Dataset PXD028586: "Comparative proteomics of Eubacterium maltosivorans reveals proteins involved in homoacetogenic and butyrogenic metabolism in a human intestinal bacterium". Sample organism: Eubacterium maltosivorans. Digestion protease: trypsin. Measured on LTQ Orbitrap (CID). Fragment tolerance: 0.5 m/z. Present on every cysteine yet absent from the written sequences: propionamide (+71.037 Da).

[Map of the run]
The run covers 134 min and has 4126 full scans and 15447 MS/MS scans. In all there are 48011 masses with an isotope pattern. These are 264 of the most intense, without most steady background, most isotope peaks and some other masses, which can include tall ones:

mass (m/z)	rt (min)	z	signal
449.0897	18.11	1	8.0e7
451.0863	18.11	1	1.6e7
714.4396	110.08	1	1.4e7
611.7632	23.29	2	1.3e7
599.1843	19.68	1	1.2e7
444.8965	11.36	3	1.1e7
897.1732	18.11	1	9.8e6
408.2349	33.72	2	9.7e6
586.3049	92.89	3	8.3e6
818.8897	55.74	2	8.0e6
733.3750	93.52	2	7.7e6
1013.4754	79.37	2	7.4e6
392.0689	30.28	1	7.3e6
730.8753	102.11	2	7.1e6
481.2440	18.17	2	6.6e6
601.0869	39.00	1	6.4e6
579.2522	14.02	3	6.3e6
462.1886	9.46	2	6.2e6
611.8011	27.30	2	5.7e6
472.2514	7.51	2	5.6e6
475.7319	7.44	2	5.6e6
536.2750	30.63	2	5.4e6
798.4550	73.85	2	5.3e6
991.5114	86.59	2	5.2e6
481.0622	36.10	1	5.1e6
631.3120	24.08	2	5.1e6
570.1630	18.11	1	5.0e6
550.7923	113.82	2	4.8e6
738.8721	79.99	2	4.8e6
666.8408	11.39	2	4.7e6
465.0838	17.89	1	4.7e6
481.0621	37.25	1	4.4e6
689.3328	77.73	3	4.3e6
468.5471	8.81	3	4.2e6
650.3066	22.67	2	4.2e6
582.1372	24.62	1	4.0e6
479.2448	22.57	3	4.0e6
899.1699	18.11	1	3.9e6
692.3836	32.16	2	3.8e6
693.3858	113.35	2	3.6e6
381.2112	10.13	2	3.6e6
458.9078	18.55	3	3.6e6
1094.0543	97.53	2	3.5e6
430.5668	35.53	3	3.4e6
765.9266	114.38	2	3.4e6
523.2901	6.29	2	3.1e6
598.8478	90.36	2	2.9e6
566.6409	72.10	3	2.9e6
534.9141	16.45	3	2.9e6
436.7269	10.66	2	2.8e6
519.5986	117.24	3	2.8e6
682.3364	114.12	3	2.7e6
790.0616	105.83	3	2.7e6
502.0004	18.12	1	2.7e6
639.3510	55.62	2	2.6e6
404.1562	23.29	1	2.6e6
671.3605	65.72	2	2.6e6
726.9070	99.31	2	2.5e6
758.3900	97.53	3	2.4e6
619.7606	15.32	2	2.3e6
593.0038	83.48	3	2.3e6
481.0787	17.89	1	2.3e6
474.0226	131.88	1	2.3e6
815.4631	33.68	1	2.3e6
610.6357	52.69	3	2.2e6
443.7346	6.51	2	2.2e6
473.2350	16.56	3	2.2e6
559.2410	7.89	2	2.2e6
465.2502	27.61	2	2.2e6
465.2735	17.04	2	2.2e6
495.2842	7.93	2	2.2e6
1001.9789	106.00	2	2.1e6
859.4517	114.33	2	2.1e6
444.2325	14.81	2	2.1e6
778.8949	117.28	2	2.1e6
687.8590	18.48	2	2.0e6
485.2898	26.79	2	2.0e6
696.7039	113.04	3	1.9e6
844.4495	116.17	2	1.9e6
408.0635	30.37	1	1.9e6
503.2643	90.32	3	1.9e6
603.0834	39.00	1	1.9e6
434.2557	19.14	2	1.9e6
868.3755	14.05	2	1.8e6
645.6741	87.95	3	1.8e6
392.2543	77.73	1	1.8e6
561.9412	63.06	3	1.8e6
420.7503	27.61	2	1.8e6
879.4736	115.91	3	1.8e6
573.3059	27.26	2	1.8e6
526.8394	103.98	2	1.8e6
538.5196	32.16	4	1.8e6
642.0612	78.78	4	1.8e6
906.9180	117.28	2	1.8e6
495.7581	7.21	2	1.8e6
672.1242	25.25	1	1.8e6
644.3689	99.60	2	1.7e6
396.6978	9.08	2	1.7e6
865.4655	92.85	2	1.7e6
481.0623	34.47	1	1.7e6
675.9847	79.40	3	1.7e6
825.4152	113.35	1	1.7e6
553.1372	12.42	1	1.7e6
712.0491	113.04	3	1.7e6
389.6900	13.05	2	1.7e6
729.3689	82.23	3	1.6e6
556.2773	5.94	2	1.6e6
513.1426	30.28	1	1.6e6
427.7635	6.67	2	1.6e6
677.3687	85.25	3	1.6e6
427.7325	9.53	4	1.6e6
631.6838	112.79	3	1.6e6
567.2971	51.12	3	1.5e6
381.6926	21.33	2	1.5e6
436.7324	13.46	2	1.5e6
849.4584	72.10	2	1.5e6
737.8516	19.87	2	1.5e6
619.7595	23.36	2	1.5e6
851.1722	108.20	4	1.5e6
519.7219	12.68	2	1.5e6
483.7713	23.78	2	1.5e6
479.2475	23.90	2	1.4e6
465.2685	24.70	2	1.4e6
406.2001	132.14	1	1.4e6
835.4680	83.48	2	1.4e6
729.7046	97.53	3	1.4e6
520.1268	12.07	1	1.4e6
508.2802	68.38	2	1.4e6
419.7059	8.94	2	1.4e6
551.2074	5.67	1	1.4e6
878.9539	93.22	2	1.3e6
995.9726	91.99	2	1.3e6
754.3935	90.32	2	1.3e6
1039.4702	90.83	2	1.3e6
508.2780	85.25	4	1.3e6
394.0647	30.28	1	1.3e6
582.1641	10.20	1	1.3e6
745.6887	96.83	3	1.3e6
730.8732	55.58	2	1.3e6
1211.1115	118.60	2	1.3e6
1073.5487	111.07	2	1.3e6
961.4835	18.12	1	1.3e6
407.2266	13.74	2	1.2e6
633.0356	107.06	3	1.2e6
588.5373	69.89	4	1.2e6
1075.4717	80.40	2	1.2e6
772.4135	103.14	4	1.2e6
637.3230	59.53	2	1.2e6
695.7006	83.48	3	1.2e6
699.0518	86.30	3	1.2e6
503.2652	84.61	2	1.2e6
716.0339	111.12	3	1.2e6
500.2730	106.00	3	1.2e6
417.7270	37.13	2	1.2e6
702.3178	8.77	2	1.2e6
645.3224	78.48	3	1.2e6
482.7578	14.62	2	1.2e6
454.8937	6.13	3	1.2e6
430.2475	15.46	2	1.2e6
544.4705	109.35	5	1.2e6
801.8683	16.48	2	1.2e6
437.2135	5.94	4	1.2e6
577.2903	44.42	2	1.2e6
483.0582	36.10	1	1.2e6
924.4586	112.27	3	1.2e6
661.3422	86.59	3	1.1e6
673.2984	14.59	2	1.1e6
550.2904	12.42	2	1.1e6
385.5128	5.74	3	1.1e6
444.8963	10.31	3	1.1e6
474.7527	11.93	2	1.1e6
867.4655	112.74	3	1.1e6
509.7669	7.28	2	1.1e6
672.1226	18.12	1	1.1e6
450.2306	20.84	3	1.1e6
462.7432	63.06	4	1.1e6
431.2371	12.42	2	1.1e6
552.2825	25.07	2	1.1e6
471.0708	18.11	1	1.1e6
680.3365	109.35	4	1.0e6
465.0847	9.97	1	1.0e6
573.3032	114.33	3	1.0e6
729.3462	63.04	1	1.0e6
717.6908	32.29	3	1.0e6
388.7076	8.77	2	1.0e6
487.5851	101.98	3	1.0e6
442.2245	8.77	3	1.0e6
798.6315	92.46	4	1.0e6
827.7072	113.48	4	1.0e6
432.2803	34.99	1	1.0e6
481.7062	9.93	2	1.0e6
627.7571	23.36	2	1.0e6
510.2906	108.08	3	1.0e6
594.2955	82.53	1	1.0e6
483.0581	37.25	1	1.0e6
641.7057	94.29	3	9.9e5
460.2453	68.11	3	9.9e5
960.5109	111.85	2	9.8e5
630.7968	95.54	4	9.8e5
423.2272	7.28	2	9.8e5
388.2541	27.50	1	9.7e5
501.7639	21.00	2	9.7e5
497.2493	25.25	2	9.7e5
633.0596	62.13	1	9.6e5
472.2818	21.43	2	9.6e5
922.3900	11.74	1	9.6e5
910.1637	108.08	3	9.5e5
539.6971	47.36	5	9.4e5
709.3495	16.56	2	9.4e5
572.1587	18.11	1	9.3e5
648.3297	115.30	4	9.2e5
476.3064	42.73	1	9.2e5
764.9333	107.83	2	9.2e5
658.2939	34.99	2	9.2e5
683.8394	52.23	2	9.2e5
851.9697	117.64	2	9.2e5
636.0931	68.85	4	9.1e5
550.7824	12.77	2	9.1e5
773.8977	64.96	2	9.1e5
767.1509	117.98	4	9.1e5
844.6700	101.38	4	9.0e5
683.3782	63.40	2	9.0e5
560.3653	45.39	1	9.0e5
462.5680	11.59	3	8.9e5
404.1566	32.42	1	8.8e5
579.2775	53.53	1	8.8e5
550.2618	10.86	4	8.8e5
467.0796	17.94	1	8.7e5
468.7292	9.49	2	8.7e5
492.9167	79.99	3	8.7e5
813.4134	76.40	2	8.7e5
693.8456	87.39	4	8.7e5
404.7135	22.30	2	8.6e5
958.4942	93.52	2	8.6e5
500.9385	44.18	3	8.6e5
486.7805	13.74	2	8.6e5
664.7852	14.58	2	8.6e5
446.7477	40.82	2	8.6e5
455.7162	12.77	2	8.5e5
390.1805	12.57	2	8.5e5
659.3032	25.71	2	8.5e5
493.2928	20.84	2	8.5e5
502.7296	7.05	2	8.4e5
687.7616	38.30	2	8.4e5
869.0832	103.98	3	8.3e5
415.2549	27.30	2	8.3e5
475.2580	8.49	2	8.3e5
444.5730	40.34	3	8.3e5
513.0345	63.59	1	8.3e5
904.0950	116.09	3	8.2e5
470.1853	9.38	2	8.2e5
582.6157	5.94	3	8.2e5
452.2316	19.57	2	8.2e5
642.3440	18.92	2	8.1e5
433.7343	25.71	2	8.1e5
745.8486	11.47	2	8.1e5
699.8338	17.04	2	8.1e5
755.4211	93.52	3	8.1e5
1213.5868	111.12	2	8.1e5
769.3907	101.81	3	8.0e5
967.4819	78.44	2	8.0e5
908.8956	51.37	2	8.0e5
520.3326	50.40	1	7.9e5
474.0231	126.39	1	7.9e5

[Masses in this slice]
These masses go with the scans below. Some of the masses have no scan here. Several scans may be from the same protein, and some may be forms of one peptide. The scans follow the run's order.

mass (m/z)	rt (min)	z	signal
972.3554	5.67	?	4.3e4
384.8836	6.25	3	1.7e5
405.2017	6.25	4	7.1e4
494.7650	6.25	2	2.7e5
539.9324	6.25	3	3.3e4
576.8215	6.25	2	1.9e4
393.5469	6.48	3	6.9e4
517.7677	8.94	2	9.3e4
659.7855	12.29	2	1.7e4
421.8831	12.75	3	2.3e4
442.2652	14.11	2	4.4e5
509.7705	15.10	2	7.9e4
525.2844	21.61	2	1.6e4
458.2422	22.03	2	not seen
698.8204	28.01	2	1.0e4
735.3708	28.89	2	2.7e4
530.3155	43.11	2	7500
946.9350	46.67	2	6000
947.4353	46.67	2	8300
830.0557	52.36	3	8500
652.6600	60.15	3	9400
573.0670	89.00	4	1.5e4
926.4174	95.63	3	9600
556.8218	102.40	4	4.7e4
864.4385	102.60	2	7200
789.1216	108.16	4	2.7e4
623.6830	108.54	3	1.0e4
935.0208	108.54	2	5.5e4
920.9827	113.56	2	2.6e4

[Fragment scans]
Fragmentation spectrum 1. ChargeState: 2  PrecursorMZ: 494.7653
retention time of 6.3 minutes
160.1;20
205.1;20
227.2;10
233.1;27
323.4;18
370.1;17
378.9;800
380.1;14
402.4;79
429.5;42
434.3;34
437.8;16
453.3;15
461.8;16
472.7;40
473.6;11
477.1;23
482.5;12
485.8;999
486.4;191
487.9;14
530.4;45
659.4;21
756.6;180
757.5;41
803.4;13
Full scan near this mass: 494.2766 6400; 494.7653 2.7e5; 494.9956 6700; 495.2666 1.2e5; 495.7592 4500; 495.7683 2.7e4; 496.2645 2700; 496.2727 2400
Best hit: MTPEKVQR
Confidence in the match: 0.99
Competing matches: none
Protein: (2Fe-2S) ferredoxin domain-containing protein (CPZ25_017165, A0A4P9CBI5)
Assignments: 485.8 precursor-H2O^2 | 378.9 y6^2 | 756.6 y6 | 402.4 y3 | 530.4 y4 | 429.5 y7^2 | 757.5 y6 isotope | 233.1 b2 | 659.4 y5 | 205.1 a2

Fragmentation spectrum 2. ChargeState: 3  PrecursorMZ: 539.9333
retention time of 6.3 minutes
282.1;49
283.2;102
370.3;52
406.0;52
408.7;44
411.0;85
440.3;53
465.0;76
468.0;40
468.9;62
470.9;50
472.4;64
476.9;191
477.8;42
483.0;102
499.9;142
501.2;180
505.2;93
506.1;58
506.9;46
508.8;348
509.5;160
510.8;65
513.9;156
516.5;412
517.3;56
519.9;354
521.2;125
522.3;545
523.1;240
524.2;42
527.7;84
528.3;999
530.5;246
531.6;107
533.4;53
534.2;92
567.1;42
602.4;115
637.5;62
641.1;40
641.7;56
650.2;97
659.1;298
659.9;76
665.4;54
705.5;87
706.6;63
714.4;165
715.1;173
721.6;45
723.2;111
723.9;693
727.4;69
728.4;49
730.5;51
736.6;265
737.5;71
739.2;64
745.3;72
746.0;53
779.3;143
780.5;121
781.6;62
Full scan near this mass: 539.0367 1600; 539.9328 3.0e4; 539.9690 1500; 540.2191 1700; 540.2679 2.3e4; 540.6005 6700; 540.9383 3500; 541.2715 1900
Best hit: ATEGKDHVDKNFEK
Confidence in the match: 0.99
Competing matches: none
Protein: Glycoside hydrolase family 25 (CPZ25_001570, A0A4P9C5W8)
Assignments: 516.5 y13^3 | 508.8 y8^2 | 659.1 y11^2 | 736.6 b13^2 | 602.4 b6 | 723.2 y12^2 | 534.2 precursor-H2O^3 | 665.4 y5

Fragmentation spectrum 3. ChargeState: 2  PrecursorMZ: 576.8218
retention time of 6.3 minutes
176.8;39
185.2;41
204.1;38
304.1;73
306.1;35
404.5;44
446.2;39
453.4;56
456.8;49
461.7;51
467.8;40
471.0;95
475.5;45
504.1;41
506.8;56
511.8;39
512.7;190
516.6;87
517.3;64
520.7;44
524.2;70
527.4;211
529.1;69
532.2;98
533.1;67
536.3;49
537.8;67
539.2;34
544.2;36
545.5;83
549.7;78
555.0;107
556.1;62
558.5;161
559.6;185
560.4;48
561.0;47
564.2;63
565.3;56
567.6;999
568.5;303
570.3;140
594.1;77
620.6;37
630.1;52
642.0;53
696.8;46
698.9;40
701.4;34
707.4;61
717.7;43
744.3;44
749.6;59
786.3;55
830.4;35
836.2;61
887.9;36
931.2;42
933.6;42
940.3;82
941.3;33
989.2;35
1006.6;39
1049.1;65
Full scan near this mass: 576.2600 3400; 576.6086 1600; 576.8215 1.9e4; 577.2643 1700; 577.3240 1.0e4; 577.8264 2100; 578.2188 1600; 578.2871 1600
Best hit: IVDEHLKNGK
Confidence in the match: 0.99
Competing matches: none
Protein: (2Fe-2S) ferredoxin domain-containing protein (CPZ25_017165, A0A4P9CBI5)
Assignments: 567.6 precursor-H2O^2 | 471.0 y8^2 | 940.3 y8 | 594.1 b5 | 707.4 b6 | 185.2 a2 | 1006.6 b9 | 446.2 y4 | 204.1 y2 | 941.3 y8 isotope

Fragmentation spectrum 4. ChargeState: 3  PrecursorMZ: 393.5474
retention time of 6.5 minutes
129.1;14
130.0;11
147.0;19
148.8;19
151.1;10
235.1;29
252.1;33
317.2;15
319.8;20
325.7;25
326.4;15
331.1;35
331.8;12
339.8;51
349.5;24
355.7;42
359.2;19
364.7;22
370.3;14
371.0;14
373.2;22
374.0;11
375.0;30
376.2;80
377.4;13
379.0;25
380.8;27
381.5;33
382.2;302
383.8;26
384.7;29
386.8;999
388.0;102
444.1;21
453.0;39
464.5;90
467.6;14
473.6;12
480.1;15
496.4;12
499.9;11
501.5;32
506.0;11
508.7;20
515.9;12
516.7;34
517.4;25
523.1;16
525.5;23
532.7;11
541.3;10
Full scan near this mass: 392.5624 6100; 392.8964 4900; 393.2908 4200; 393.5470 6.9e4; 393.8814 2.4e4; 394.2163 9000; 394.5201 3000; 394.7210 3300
Best hit: NHTSTHLLQK
Confidence in the match: 0.99
Competing matches: none
Protein: Alanine--tRNA ligase (alaS, A0A4P9C9H6)
Assignments: 464.5 y8^2 | 339.8 b6^2 | 453.0 b8^2 | 252.1 b2 | 501.5 y4 | 235.1 b2-NH3

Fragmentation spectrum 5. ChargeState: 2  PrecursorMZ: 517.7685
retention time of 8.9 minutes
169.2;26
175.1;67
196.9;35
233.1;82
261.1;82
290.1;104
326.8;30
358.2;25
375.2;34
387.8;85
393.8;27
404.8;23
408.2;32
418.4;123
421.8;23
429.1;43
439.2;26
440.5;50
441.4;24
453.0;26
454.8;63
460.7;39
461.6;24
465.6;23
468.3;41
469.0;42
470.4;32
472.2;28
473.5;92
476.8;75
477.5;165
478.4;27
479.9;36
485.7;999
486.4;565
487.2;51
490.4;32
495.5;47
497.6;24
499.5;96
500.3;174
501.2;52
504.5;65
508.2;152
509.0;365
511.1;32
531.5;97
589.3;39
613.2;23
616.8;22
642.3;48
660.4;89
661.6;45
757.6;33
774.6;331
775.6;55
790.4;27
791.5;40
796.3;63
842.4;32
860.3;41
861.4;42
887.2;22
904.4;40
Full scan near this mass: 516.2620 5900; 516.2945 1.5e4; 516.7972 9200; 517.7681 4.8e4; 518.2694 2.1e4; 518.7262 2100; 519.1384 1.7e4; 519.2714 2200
Best hit: M(ox)LNEIKDR
Confidence in the match: 0.99
Competing matches: none
Protein: Ribosome-recycling factor (frr, A0A2A5TA57)
Assignments: 486.4 b4-H2O | 509.0 precursor-H2O^2 | 774.6 y6 | 418.4 y3 | 290.1 y2 | 531.5 y4 | 660.4 y5 | 387.8 y6^2 | 233.1 a2 | 261.1 b2 | 175.1 y1 | 775.6 y6 isotope | 661.6 y5 isotope | 375.2 b3 | 358.2 b3-NH3

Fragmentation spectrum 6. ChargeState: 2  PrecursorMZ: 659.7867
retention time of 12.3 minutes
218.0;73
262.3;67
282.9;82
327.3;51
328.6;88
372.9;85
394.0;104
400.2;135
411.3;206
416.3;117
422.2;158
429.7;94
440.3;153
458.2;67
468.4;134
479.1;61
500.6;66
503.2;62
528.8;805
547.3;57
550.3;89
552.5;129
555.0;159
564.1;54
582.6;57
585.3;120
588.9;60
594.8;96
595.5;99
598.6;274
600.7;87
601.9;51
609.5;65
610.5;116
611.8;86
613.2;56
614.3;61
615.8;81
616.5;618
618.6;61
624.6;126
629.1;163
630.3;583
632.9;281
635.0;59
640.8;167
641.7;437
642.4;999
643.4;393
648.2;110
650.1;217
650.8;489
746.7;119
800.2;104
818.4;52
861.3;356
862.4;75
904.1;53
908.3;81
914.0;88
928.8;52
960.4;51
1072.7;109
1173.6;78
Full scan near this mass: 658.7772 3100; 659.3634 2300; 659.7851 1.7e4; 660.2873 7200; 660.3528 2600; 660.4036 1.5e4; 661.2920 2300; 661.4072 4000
Best hit: EAASVDPEEDEK
Confidence in the match: 0.90
Competing matches: none
Protein: SEC-C domain-containing protein (CPZ25_016850, A0A4P9CDZ7)
Assignments: 650.8 precursor-H2O^2 | 861.3 y7 | 440.3 b5-H2O | 595.5 y11^2 | 862.4 y7 isotope | 458.2 b5 | 503.2 y4-NH3 | 960.4 y8

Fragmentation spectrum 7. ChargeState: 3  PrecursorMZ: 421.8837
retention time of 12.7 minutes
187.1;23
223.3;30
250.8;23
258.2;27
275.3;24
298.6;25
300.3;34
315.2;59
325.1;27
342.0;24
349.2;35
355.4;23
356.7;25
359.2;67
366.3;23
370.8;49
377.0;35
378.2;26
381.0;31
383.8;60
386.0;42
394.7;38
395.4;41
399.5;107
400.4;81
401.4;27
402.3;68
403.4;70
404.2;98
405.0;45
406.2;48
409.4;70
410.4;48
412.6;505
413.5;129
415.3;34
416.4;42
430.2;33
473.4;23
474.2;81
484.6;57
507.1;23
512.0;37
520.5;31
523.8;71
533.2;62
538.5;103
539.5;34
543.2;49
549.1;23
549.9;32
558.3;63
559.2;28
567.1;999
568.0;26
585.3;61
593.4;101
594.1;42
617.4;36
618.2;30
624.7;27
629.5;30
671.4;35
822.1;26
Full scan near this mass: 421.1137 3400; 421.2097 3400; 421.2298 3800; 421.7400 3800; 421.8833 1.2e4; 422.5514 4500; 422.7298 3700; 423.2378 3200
Best hit: MGEEVTTKVNR
Confidence in the match: 0.50
Competing matches: none
Protein: Alanine--tRNA ligase (alaS, A0A4P9C9H6), if the peptide is right
Assignments: 567.1 y10^2 | 538.5 y9^2 | 474.2 y8^2 | 617.4 y5

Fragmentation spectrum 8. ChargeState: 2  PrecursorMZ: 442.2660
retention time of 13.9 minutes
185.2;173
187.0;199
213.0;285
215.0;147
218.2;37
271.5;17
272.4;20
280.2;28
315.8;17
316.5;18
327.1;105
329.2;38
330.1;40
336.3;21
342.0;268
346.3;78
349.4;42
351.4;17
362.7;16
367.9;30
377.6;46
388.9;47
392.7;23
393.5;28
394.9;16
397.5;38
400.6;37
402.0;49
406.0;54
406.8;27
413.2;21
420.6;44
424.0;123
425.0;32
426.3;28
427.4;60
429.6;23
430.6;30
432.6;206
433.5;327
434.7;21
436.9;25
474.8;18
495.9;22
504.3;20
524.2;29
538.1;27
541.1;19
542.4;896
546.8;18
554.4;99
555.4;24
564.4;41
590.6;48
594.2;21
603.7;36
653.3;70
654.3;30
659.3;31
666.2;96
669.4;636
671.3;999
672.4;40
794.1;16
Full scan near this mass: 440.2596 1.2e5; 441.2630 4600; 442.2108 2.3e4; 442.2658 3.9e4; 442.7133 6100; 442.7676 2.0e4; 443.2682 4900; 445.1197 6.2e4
Best hit: VIEPVKQA
Confidence in the match: 0.99
Competing matches: none
Protein: (2Fe-2S) ferredoxin domain-containing protein (CPZ25_017165, A0A4P9CBI5)
Assignments: 671.3 y6 | 542.4 y5 | 433.5 precursor-H2O^2 | 213.0 b2 | 342.0 b3 | 185.2 a2 | 327.1 y6-H2O^2 | 666.2 b6 | 653.3 y6-H2O | 672.4 y6 isotope | 538.1 b5

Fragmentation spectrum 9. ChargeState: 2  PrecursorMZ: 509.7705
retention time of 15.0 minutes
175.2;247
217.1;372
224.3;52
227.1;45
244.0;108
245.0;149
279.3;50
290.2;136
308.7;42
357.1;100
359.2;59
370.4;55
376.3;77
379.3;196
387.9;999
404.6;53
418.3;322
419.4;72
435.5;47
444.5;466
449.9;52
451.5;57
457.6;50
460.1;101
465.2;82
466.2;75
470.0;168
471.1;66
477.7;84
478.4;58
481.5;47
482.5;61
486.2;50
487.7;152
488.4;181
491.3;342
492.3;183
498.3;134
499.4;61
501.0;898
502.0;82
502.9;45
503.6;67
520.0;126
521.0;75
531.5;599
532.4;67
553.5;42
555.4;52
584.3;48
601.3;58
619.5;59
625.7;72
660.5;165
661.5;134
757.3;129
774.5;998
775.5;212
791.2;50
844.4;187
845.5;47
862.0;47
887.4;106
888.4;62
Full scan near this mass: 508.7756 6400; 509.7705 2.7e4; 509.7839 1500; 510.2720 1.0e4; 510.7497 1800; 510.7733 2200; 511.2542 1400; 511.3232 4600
Against scan 5, the neutral mass is about 16.00 Da lighter. Recurring here: scan 5's y1, y2, y3, y4, y5, y6 and y6^2. Shifted by that mass: scan 5's b2 to 245.0, b3 to 359.2.
Best hit: MLNEIKDR
Confidence in the match: 0.99
Competing matches: none
Protein: Ribosome-recycling factor (frr, A0A2A5TA57)
Assignments: 387.9 y6^2 | 774.5 y6 | 501.0 precursor-H2O^2 | 531.5 y4 | 444.5 y7^2 | 217.1 a2 | 418.3 y3 | 175.2 y1 | 775.5 y6 isotope | 844.4 b7 | 488.4 b4 | 660.5 y5 | 245.0 b2 | 290.2 y2 | 757.3 y6-NH3 | 887.4 y7 | 419.4 y3 isotope | 532.4 y4 isotope | 888.4 y7 isotope | 359.2 b3 | 601.3 b5 | 584.3 b5-NH3 | 845.5 b7 isotope | 227.1 b2-H2O

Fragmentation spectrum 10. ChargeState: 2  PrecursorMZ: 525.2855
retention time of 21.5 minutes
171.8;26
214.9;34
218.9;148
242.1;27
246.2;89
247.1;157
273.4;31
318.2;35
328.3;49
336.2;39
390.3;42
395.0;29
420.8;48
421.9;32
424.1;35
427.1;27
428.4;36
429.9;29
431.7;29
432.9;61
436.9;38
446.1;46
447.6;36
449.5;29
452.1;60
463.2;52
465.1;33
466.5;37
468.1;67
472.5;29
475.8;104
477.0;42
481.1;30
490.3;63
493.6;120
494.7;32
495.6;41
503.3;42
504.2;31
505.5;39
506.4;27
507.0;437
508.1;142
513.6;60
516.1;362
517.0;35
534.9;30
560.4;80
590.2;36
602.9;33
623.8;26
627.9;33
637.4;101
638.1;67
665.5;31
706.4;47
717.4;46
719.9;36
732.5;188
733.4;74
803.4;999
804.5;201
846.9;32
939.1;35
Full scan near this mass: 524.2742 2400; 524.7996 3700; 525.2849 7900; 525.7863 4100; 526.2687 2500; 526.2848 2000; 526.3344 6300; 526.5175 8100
Best hit: VFAN(deam)GAVTAAK
Confidence in the match: 0.95
Competing matches: none
Protein: 4-hydroxy-tetrahydrodipicolinate reductase (dapB, A0A4P9CD23)
Assignments: 803.4 y9 | 516.1 precursor-H2O^2 | 804.5 y9 isotope | 732.5 y8 | 247.1 b2 | 475.8 y10^2 | 560.4 y6 | 490.3 b5 | 390.3 y4 | 318.2 b3

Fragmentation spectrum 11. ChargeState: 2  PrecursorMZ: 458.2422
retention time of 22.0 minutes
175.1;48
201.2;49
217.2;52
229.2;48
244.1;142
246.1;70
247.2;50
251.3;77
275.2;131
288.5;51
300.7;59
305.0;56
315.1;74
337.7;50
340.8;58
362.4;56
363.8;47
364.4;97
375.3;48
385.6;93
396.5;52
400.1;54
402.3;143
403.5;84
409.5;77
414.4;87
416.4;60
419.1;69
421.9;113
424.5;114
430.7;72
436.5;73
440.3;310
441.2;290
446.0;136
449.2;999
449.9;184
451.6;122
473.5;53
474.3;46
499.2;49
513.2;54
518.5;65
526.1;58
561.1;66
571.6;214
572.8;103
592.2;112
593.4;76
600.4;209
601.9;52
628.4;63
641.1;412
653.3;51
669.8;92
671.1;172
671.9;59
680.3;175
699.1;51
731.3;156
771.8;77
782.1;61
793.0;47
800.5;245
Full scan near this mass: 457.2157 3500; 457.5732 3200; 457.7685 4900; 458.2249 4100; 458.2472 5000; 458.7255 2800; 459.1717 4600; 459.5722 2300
Best hit: no confident match

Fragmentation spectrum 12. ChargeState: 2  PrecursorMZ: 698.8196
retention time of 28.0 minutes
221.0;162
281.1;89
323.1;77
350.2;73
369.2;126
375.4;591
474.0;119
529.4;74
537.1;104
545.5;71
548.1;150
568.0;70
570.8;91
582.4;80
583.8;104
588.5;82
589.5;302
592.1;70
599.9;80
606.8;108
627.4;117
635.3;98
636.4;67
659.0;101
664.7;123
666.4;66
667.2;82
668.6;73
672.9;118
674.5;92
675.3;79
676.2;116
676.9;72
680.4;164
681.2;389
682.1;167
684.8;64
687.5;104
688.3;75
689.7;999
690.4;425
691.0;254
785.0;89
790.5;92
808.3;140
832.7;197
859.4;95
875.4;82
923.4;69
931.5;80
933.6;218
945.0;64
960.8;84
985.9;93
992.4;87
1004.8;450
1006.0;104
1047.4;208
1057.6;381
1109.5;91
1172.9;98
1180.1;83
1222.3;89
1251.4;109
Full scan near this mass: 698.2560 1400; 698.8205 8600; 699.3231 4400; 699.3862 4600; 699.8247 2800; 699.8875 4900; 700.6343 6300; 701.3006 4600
Best hit: YGENTQDDVSIR
Confidence in the match: 0.99
Competing matches: none
Protein: Alanine--tRNA ligase (alaS, A0A4P9C9H6)
Assignments: 689.7 precursor-H2O^2 | 375.4 y3 | 589.5 y5 | 933.6 y8 | 1047.4 y9 | 832.7 y7 | 221.0 b2 | 548.1 b5-NH3 | 808.3 b7 | 676.2 b6-NH3 | 1109.5 b10 | 350.2 b3 | 923.4 b8

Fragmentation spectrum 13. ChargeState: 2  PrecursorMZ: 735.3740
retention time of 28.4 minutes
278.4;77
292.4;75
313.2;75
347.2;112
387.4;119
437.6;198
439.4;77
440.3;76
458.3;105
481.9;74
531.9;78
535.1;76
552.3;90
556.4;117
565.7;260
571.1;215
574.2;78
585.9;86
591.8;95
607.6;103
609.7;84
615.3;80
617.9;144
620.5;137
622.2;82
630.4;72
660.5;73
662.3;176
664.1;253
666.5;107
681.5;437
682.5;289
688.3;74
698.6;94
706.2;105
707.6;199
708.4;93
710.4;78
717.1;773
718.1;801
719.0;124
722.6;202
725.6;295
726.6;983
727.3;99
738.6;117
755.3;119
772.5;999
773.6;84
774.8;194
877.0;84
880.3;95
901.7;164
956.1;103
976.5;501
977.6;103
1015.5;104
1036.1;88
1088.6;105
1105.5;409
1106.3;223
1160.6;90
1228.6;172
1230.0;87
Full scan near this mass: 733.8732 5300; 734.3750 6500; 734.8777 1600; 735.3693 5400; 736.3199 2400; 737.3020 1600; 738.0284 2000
Best hit: QIVNNEPTNLGDR
Confidence in the match: 0.99
Competing matches: none
Protein: 4Fe-4S dicluster domain-containing protein (CPZ25_006590, A0A4P9C6H4)
Assignments: 772.5 y7 | 726.6 precursor-H2O^2 | 1105.5 b10-H2O | 565.7 y10^2 | 1228.6 y11 | 901.7 y8 | 556.4 y5-H2O or y10-H2O^2 | 347.2 y3 | 1015.5 y9 | 552.3 b5-NH3 | 773.6 y7 isotope | 574.2 y5 | 313.2 a3

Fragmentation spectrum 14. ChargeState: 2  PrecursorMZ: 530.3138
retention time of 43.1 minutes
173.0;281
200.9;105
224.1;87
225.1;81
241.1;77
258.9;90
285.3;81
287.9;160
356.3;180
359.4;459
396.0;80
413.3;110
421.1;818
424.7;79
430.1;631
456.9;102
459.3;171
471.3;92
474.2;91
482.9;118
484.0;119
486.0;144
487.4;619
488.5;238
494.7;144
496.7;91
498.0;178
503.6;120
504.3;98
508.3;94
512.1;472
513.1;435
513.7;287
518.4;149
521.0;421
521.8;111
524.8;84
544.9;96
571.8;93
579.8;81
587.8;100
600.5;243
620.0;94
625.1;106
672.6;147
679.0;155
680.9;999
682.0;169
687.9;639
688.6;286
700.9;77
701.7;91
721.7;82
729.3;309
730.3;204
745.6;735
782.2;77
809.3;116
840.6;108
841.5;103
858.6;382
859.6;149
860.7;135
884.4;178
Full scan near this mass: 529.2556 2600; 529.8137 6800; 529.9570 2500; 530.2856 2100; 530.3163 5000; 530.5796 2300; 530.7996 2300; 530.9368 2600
Best hit: SLEELKAIR at M+1
Confidence in the match: 0.99
Competing matches: none
Protein: (2Fe-2S) ferredoxin domain-containing protein (CPZ25_017165, A0A4P9CBI5)
Assignments: 430.1 y7^2 | 487.4 y4 | 359.4 y3 | 521.0 precursor-H2O^2 | 858.6 y7 | 729.3 y6 | 600.5 y5 | 488.5 y4 isotope | 884.4 b8 | 459.3 b4 | 859.6 y7 isotope | 840.6 y7-H2O

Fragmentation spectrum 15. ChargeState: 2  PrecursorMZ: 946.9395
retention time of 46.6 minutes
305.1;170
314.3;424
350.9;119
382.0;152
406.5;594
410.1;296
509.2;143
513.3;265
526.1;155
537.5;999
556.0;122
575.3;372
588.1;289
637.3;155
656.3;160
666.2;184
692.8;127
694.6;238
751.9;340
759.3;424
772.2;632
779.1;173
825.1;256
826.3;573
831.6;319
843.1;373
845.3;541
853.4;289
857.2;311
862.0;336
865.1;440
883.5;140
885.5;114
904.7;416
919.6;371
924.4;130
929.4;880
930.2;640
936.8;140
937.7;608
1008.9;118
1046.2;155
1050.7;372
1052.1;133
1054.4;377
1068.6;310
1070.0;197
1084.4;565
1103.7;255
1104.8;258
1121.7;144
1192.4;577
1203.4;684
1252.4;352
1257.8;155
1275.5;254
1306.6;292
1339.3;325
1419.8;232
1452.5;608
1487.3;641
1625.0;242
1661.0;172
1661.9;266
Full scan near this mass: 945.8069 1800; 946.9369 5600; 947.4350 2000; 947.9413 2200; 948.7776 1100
Best hit: AVSTDINAANNEGVMCGR
Confidence in the match: 0.99
Competing matches: none
Protein: 4Fe-4S dicluster domain-containing protein (CPZ25_006590, A0A4P9C6H4)
Assignments: 772.2 b8 | 937.7 precursor-H2O^2 | 1192.4 y11 | 843.1 b9 | 862.0 y16^2 | 1306.6 y12 | 1419.8 y13 | 526.1 y9^2

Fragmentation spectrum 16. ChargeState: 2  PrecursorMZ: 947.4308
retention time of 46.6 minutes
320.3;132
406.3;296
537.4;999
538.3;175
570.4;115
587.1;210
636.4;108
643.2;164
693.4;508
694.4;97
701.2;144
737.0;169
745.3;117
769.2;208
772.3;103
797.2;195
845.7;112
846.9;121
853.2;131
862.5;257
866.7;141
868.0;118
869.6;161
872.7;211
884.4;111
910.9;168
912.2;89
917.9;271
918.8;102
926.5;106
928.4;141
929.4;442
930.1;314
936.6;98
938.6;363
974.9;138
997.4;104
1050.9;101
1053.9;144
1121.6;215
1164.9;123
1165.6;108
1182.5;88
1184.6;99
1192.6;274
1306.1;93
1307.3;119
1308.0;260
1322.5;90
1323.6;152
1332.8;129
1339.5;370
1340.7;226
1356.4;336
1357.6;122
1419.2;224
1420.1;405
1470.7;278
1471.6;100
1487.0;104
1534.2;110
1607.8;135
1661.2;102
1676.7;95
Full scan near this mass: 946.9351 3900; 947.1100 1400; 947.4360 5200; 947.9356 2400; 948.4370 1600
Best hit: AVSTDIN(deam)AANNEGVMCGR
Confidence in the match: 0.70
Competing matches: AVSTDINAANNEGVMCGR at M+1, 0.20
Protein: 4Fe-4S dicluster domain-containing protein (CPZ25_006590, A0A4P9C6H4)
Assignments (top candidate): 537.4 y4 | 693.4 y6 | 1339.5 b14-H2O | 938.6 precursor-H2O^2 | 406.3 y3 | 1470.7 b15-H2O | 1192.6 y11 | 862.5 y16^2 | 1340.7 b14-H2O isotope | 1121.6 y10 | 538.3 y4 isotope | 636.4 y5 | 1471.6 b15-H2O isotope | 1184.6 b12-NH3 | 936.6 y8 | 694.4 y6 isotope | 912.2 y17^2

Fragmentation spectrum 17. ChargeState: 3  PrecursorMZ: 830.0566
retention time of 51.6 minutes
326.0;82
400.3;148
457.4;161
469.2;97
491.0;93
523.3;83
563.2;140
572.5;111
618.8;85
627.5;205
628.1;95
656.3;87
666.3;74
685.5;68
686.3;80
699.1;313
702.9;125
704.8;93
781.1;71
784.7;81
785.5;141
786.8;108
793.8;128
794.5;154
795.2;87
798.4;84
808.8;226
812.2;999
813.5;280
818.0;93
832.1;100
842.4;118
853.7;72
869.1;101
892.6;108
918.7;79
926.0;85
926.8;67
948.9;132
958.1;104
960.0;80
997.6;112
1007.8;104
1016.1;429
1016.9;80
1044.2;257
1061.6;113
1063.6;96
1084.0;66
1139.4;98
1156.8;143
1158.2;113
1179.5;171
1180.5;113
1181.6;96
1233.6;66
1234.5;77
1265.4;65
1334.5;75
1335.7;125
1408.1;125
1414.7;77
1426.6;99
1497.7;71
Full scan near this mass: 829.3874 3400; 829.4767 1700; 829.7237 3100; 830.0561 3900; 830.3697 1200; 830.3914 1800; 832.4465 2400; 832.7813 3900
Best hit: TARHGTFFEM(ox)LGNFSFGDYFK
Confidence in the match: 0.35
Competing matches: none
Protein: Alanine--tRNA ligase (alaS, A0A4P9C9H6), if the peptide is right
Assignments: 1016.1 b18^2 | 813.5 b14^2 | 457.4 y3 | 572.5 y4 | 523.3 b5 | 918.7 b8

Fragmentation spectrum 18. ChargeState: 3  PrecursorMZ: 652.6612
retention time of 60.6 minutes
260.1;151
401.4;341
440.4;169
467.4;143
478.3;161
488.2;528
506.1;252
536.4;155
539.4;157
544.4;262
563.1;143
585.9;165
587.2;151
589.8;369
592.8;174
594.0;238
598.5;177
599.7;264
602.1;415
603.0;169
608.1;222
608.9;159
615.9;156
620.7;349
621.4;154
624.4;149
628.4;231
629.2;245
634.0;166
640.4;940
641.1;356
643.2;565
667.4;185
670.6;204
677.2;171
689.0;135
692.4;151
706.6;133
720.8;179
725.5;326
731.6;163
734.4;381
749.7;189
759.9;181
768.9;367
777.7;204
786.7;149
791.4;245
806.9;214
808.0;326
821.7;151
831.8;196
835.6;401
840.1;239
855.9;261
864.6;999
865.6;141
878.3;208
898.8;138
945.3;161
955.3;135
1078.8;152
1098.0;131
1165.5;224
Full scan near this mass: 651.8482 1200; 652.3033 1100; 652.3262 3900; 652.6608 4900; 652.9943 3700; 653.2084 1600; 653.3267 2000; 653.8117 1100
Best hit: QVLGDHVEQAGSFVSPER at M+1
Confidence in the match: 0.99
Competing matches: none
Protein: Alanine--tRNA ligase (alaS, A0A4P9C9H6)
Assignments: 864.6 y16^2 | 488.2 y4 | 734.4 y6 | 768.9 b15-H2O^2 | 401.4 y3 | 725.5 b14-H2O^2 | 808.0 y15^2 | 878.3 y8 or b8 | 539.4 y10^2 or b10^2 | 587.2 y5

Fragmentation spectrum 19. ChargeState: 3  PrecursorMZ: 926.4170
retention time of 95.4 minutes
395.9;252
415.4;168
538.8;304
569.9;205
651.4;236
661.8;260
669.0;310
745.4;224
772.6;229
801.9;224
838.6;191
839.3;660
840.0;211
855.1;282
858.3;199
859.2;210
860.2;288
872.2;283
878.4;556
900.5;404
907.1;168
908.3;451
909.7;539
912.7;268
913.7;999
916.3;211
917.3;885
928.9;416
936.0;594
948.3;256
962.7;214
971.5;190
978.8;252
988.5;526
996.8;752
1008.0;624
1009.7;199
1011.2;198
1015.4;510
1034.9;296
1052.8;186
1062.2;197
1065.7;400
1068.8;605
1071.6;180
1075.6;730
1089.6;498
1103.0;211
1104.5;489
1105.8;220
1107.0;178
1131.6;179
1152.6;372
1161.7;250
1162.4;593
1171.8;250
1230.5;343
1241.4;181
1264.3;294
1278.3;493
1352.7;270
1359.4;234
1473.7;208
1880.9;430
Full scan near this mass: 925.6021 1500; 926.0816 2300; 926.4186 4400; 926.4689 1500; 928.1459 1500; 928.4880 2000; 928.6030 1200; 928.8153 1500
Best hit: unknown

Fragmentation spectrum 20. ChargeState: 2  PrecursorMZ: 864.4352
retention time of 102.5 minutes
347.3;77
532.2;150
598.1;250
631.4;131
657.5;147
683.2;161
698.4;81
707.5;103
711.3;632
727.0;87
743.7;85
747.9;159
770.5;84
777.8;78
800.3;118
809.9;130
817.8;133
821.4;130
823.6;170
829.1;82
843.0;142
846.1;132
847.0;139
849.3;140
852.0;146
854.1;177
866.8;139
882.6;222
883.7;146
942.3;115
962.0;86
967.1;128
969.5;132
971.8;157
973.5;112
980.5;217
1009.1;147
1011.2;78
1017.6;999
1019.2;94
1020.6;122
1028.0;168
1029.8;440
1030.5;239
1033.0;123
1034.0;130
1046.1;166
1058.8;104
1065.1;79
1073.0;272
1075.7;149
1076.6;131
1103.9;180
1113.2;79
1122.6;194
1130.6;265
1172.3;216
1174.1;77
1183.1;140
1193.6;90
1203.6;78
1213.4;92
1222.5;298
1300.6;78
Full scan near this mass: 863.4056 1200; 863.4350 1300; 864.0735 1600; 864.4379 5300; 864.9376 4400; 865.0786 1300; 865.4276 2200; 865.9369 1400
Best hit: GGVDVAVIPDEMVAAER
Confidence in the match: 0.90
Competing matches: none
Protein: Class II aldolase/adducin family protein (CPZ25_015175, A0A4P9CCZ1)
Assignments: 1017.6 y9 | 711.3 b8 | 1130.6 y10 | 1300.6 y12

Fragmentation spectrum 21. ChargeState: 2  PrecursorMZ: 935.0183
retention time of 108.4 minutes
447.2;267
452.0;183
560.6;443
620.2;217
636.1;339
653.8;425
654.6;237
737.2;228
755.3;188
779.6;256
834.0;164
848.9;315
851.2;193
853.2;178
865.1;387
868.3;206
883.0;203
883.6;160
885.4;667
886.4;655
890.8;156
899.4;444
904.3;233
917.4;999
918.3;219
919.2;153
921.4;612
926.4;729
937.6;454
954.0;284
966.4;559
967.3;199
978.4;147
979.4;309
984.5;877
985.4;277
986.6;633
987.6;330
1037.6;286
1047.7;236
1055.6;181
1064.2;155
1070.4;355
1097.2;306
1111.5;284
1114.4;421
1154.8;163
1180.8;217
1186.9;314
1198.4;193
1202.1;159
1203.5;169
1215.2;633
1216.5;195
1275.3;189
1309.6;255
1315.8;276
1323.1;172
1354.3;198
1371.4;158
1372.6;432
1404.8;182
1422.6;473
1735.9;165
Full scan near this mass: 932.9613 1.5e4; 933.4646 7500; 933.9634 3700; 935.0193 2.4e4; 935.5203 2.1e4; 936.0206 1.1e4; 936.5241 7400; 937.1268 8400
Best hit: ALSLLGVTQTPEVLDNAK
Confidence in the match: 0.90
Competing matches: none
Protein: 4Fe-4S dicluster domain-containing protein (CPZ25_006590, A0A4P9C6H4)
Assignments: 984.5 b10 | 885.4 y8 | 1215.2 y11 | 986.6 y9 | 1422.6 b14 | 899.4 y17^2 | 1114.4 y10 | 987.6 y9 isotope | 985.4 b10 isotope | 447.2 y4 | 1309.6 b13 | 737.2 b8-H2O | 868.3 y8-NH3 | 755.3 b8 | 1404.8 b14-H2O | 834.0 y16-H2O^2 | 883.6 b9 | 1371.4 y13

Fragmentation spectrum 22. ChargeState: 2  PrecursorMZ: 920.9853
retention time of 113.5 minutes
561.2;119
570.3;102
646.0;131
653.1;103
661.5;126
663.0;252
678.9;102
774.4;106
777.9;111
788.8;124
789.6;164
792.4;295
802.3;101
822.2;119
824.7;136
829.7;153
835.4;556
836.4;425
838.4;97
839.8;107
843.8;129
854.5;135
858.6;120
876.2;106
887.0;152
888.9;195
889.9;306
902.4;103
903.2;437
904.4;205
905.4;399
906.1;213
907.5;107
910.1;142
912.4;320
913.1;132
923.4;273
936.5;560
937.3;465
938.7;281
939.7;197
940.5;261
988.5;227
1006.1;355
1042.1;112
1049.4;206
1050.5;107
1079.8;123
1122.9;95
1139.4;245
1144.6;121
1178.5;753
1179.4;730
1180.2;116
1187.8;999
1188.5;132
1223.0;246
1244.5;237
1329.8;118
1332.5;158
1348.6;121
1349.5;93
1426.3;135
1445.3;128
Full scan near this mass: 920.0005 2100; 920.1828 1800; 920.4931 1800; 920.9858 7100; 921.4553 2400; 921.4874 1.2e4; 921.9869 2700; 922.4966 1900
Best hit: TYLDGIEITPEVLYSK
Confidence in the match: 0.90
Competing matches: none
Protein: DegV family protein (CPZ25_018650, A0A4P9CC38)
Assignments: 1178.5 y10 | 936.5 y8 | 835.4 y7 | 905.4 b8 | 792.4 b7 | 663.0 b6 | 1049.4 y9 | 788.8 y14^2 | 1348.6 y12 | 1050.5 y9 isotope | 774.4 b7-H2O | 1349.5 y12 isotope

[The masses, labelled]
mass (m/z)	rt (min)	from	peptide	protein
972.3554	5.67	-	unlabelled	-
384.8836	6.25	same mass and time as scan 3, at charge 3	IVDEHLKNGK	(2Fe-2S) ferredoxin domain-containing protein (A0A4P9CBI5)
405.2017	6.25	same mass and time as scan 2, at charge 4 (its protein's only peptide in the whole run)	ATEGKDHVDKNFEK	Glycoside hydrolase family 25 (A0A4P9C5W8) (rests on one peptide)
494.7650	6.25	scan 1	MTPEKVQR	(2Fe-2S) ferredoxin domain-containing protein (A0A4P9CBI5)
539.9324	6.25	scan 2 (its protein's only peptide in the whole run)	ATEGKDHVDKNFEK	Glycoside hydrolase family 25 (A0A4P9C5W8) (rests on one peptide)
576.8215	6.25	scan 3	IVDEHLKNGK	(2Fe-2S) ferredoxin domain-containing protein (A0A4P9CBI5)
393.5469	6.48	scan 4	NHTSTHLLQK	alaS
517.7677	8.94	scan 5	M(ox)LNEIKDR	frr
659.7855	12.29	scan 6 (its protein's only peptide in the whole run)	EAASVDPEEDEK	SEC-C domain-containing protein (A0A4P9CDZ7) (rests on one peptide)
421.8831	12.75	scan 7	MGEEVTTKVNR (uncertain)	alaS, if the peptide is right
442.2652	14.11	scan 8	VIEPVKQA	(2Fe-2S) ferredoxin domain-containing protein (A0A4P9CBI5)
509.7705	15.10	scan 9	MLNEIKDR	frr
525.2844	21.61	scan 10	VFAN(deam)GAVTAAK	dapB
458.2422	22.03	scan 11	unlabelled	-
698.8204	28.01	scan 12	YGENTQDDVSIR	alaS
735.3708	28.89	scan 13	QIVNNEPTNLGDR	4Fe-4S dicluster domain-containing protein (A0A4P9C6H4)
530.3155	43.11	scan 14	SLEELKAIR at M+1	(2Fe-2S) ferredoxin domain-containing protein (A0A4P9CBI5)
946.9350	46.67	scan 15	AVSTDINAANNEGVMCGR	4Fe-4S dicluster domain-containing protein (A0A4P9C6H4)
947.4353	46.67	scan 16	AVSTDIN(deam)AANNEGVMCGR (uncertain)	4Fe-4S dicluster domain-containing protein (A0A4P9C6H4)
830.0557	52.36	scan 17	TARHGTFFEM(ox)LGNFSFGDYFK (only a guess)	alaS, if the peptide is right
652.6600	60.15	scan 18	QVLGDHVEQAGSFVSPER at M+1	alaS
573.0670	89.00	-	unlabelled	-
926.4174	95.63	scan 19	unlabelled	-
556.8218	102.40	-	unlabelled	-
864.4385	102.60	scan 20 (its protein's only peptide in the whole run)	GGVDVAVIPDEMVAAER	Class II aldolase/adducin family protein (A0A4P9CCZ1) (rests on one peptide)
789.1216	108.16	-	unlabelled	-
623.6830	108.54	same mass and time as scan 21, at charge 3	ALSLLGVTQTPEVLDNAK	4Fe-4S dicluster domain-containing protein (A0A4P9C6H4)
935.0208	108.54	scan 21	ALSLLGVTQTPEVLDNAK	4Fe-4S dicluster domain-containing protein (A0A4P9C6H4)
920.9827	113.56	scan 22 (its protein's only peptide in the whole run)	TYLDGIEITPEVLYSK	DegV family protein (A0A4P9CC38) (rests on one peptide)

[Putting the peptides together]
- Scans 1, 3, 8 and 14: 4 peptides of (2Fe-2S) ferredoxin domain-containing protein (CPZ25_017165, A0A4P9CBI5). These scans cover residues 4-12, 94-111 and 125-132 of its 132 residues.
- Scans 4, 12 and 18: 3 peptides of Alanine--tRNA ligase (alaS, A0A4P9C9H6). These scans cover residues 263-274, 565-574 and 578-595 of its 879 residues. Scans 7 and 17 may belong here too.
- Scans 13, 15, 16 and 21: 3 peptides of 4Fe-4S dicluster domain-containing protein (CPZ25_006590, A0A4P9C6H4). These scans cover residues 312-324, 715-732 and 993-1010 of its 1168 residues.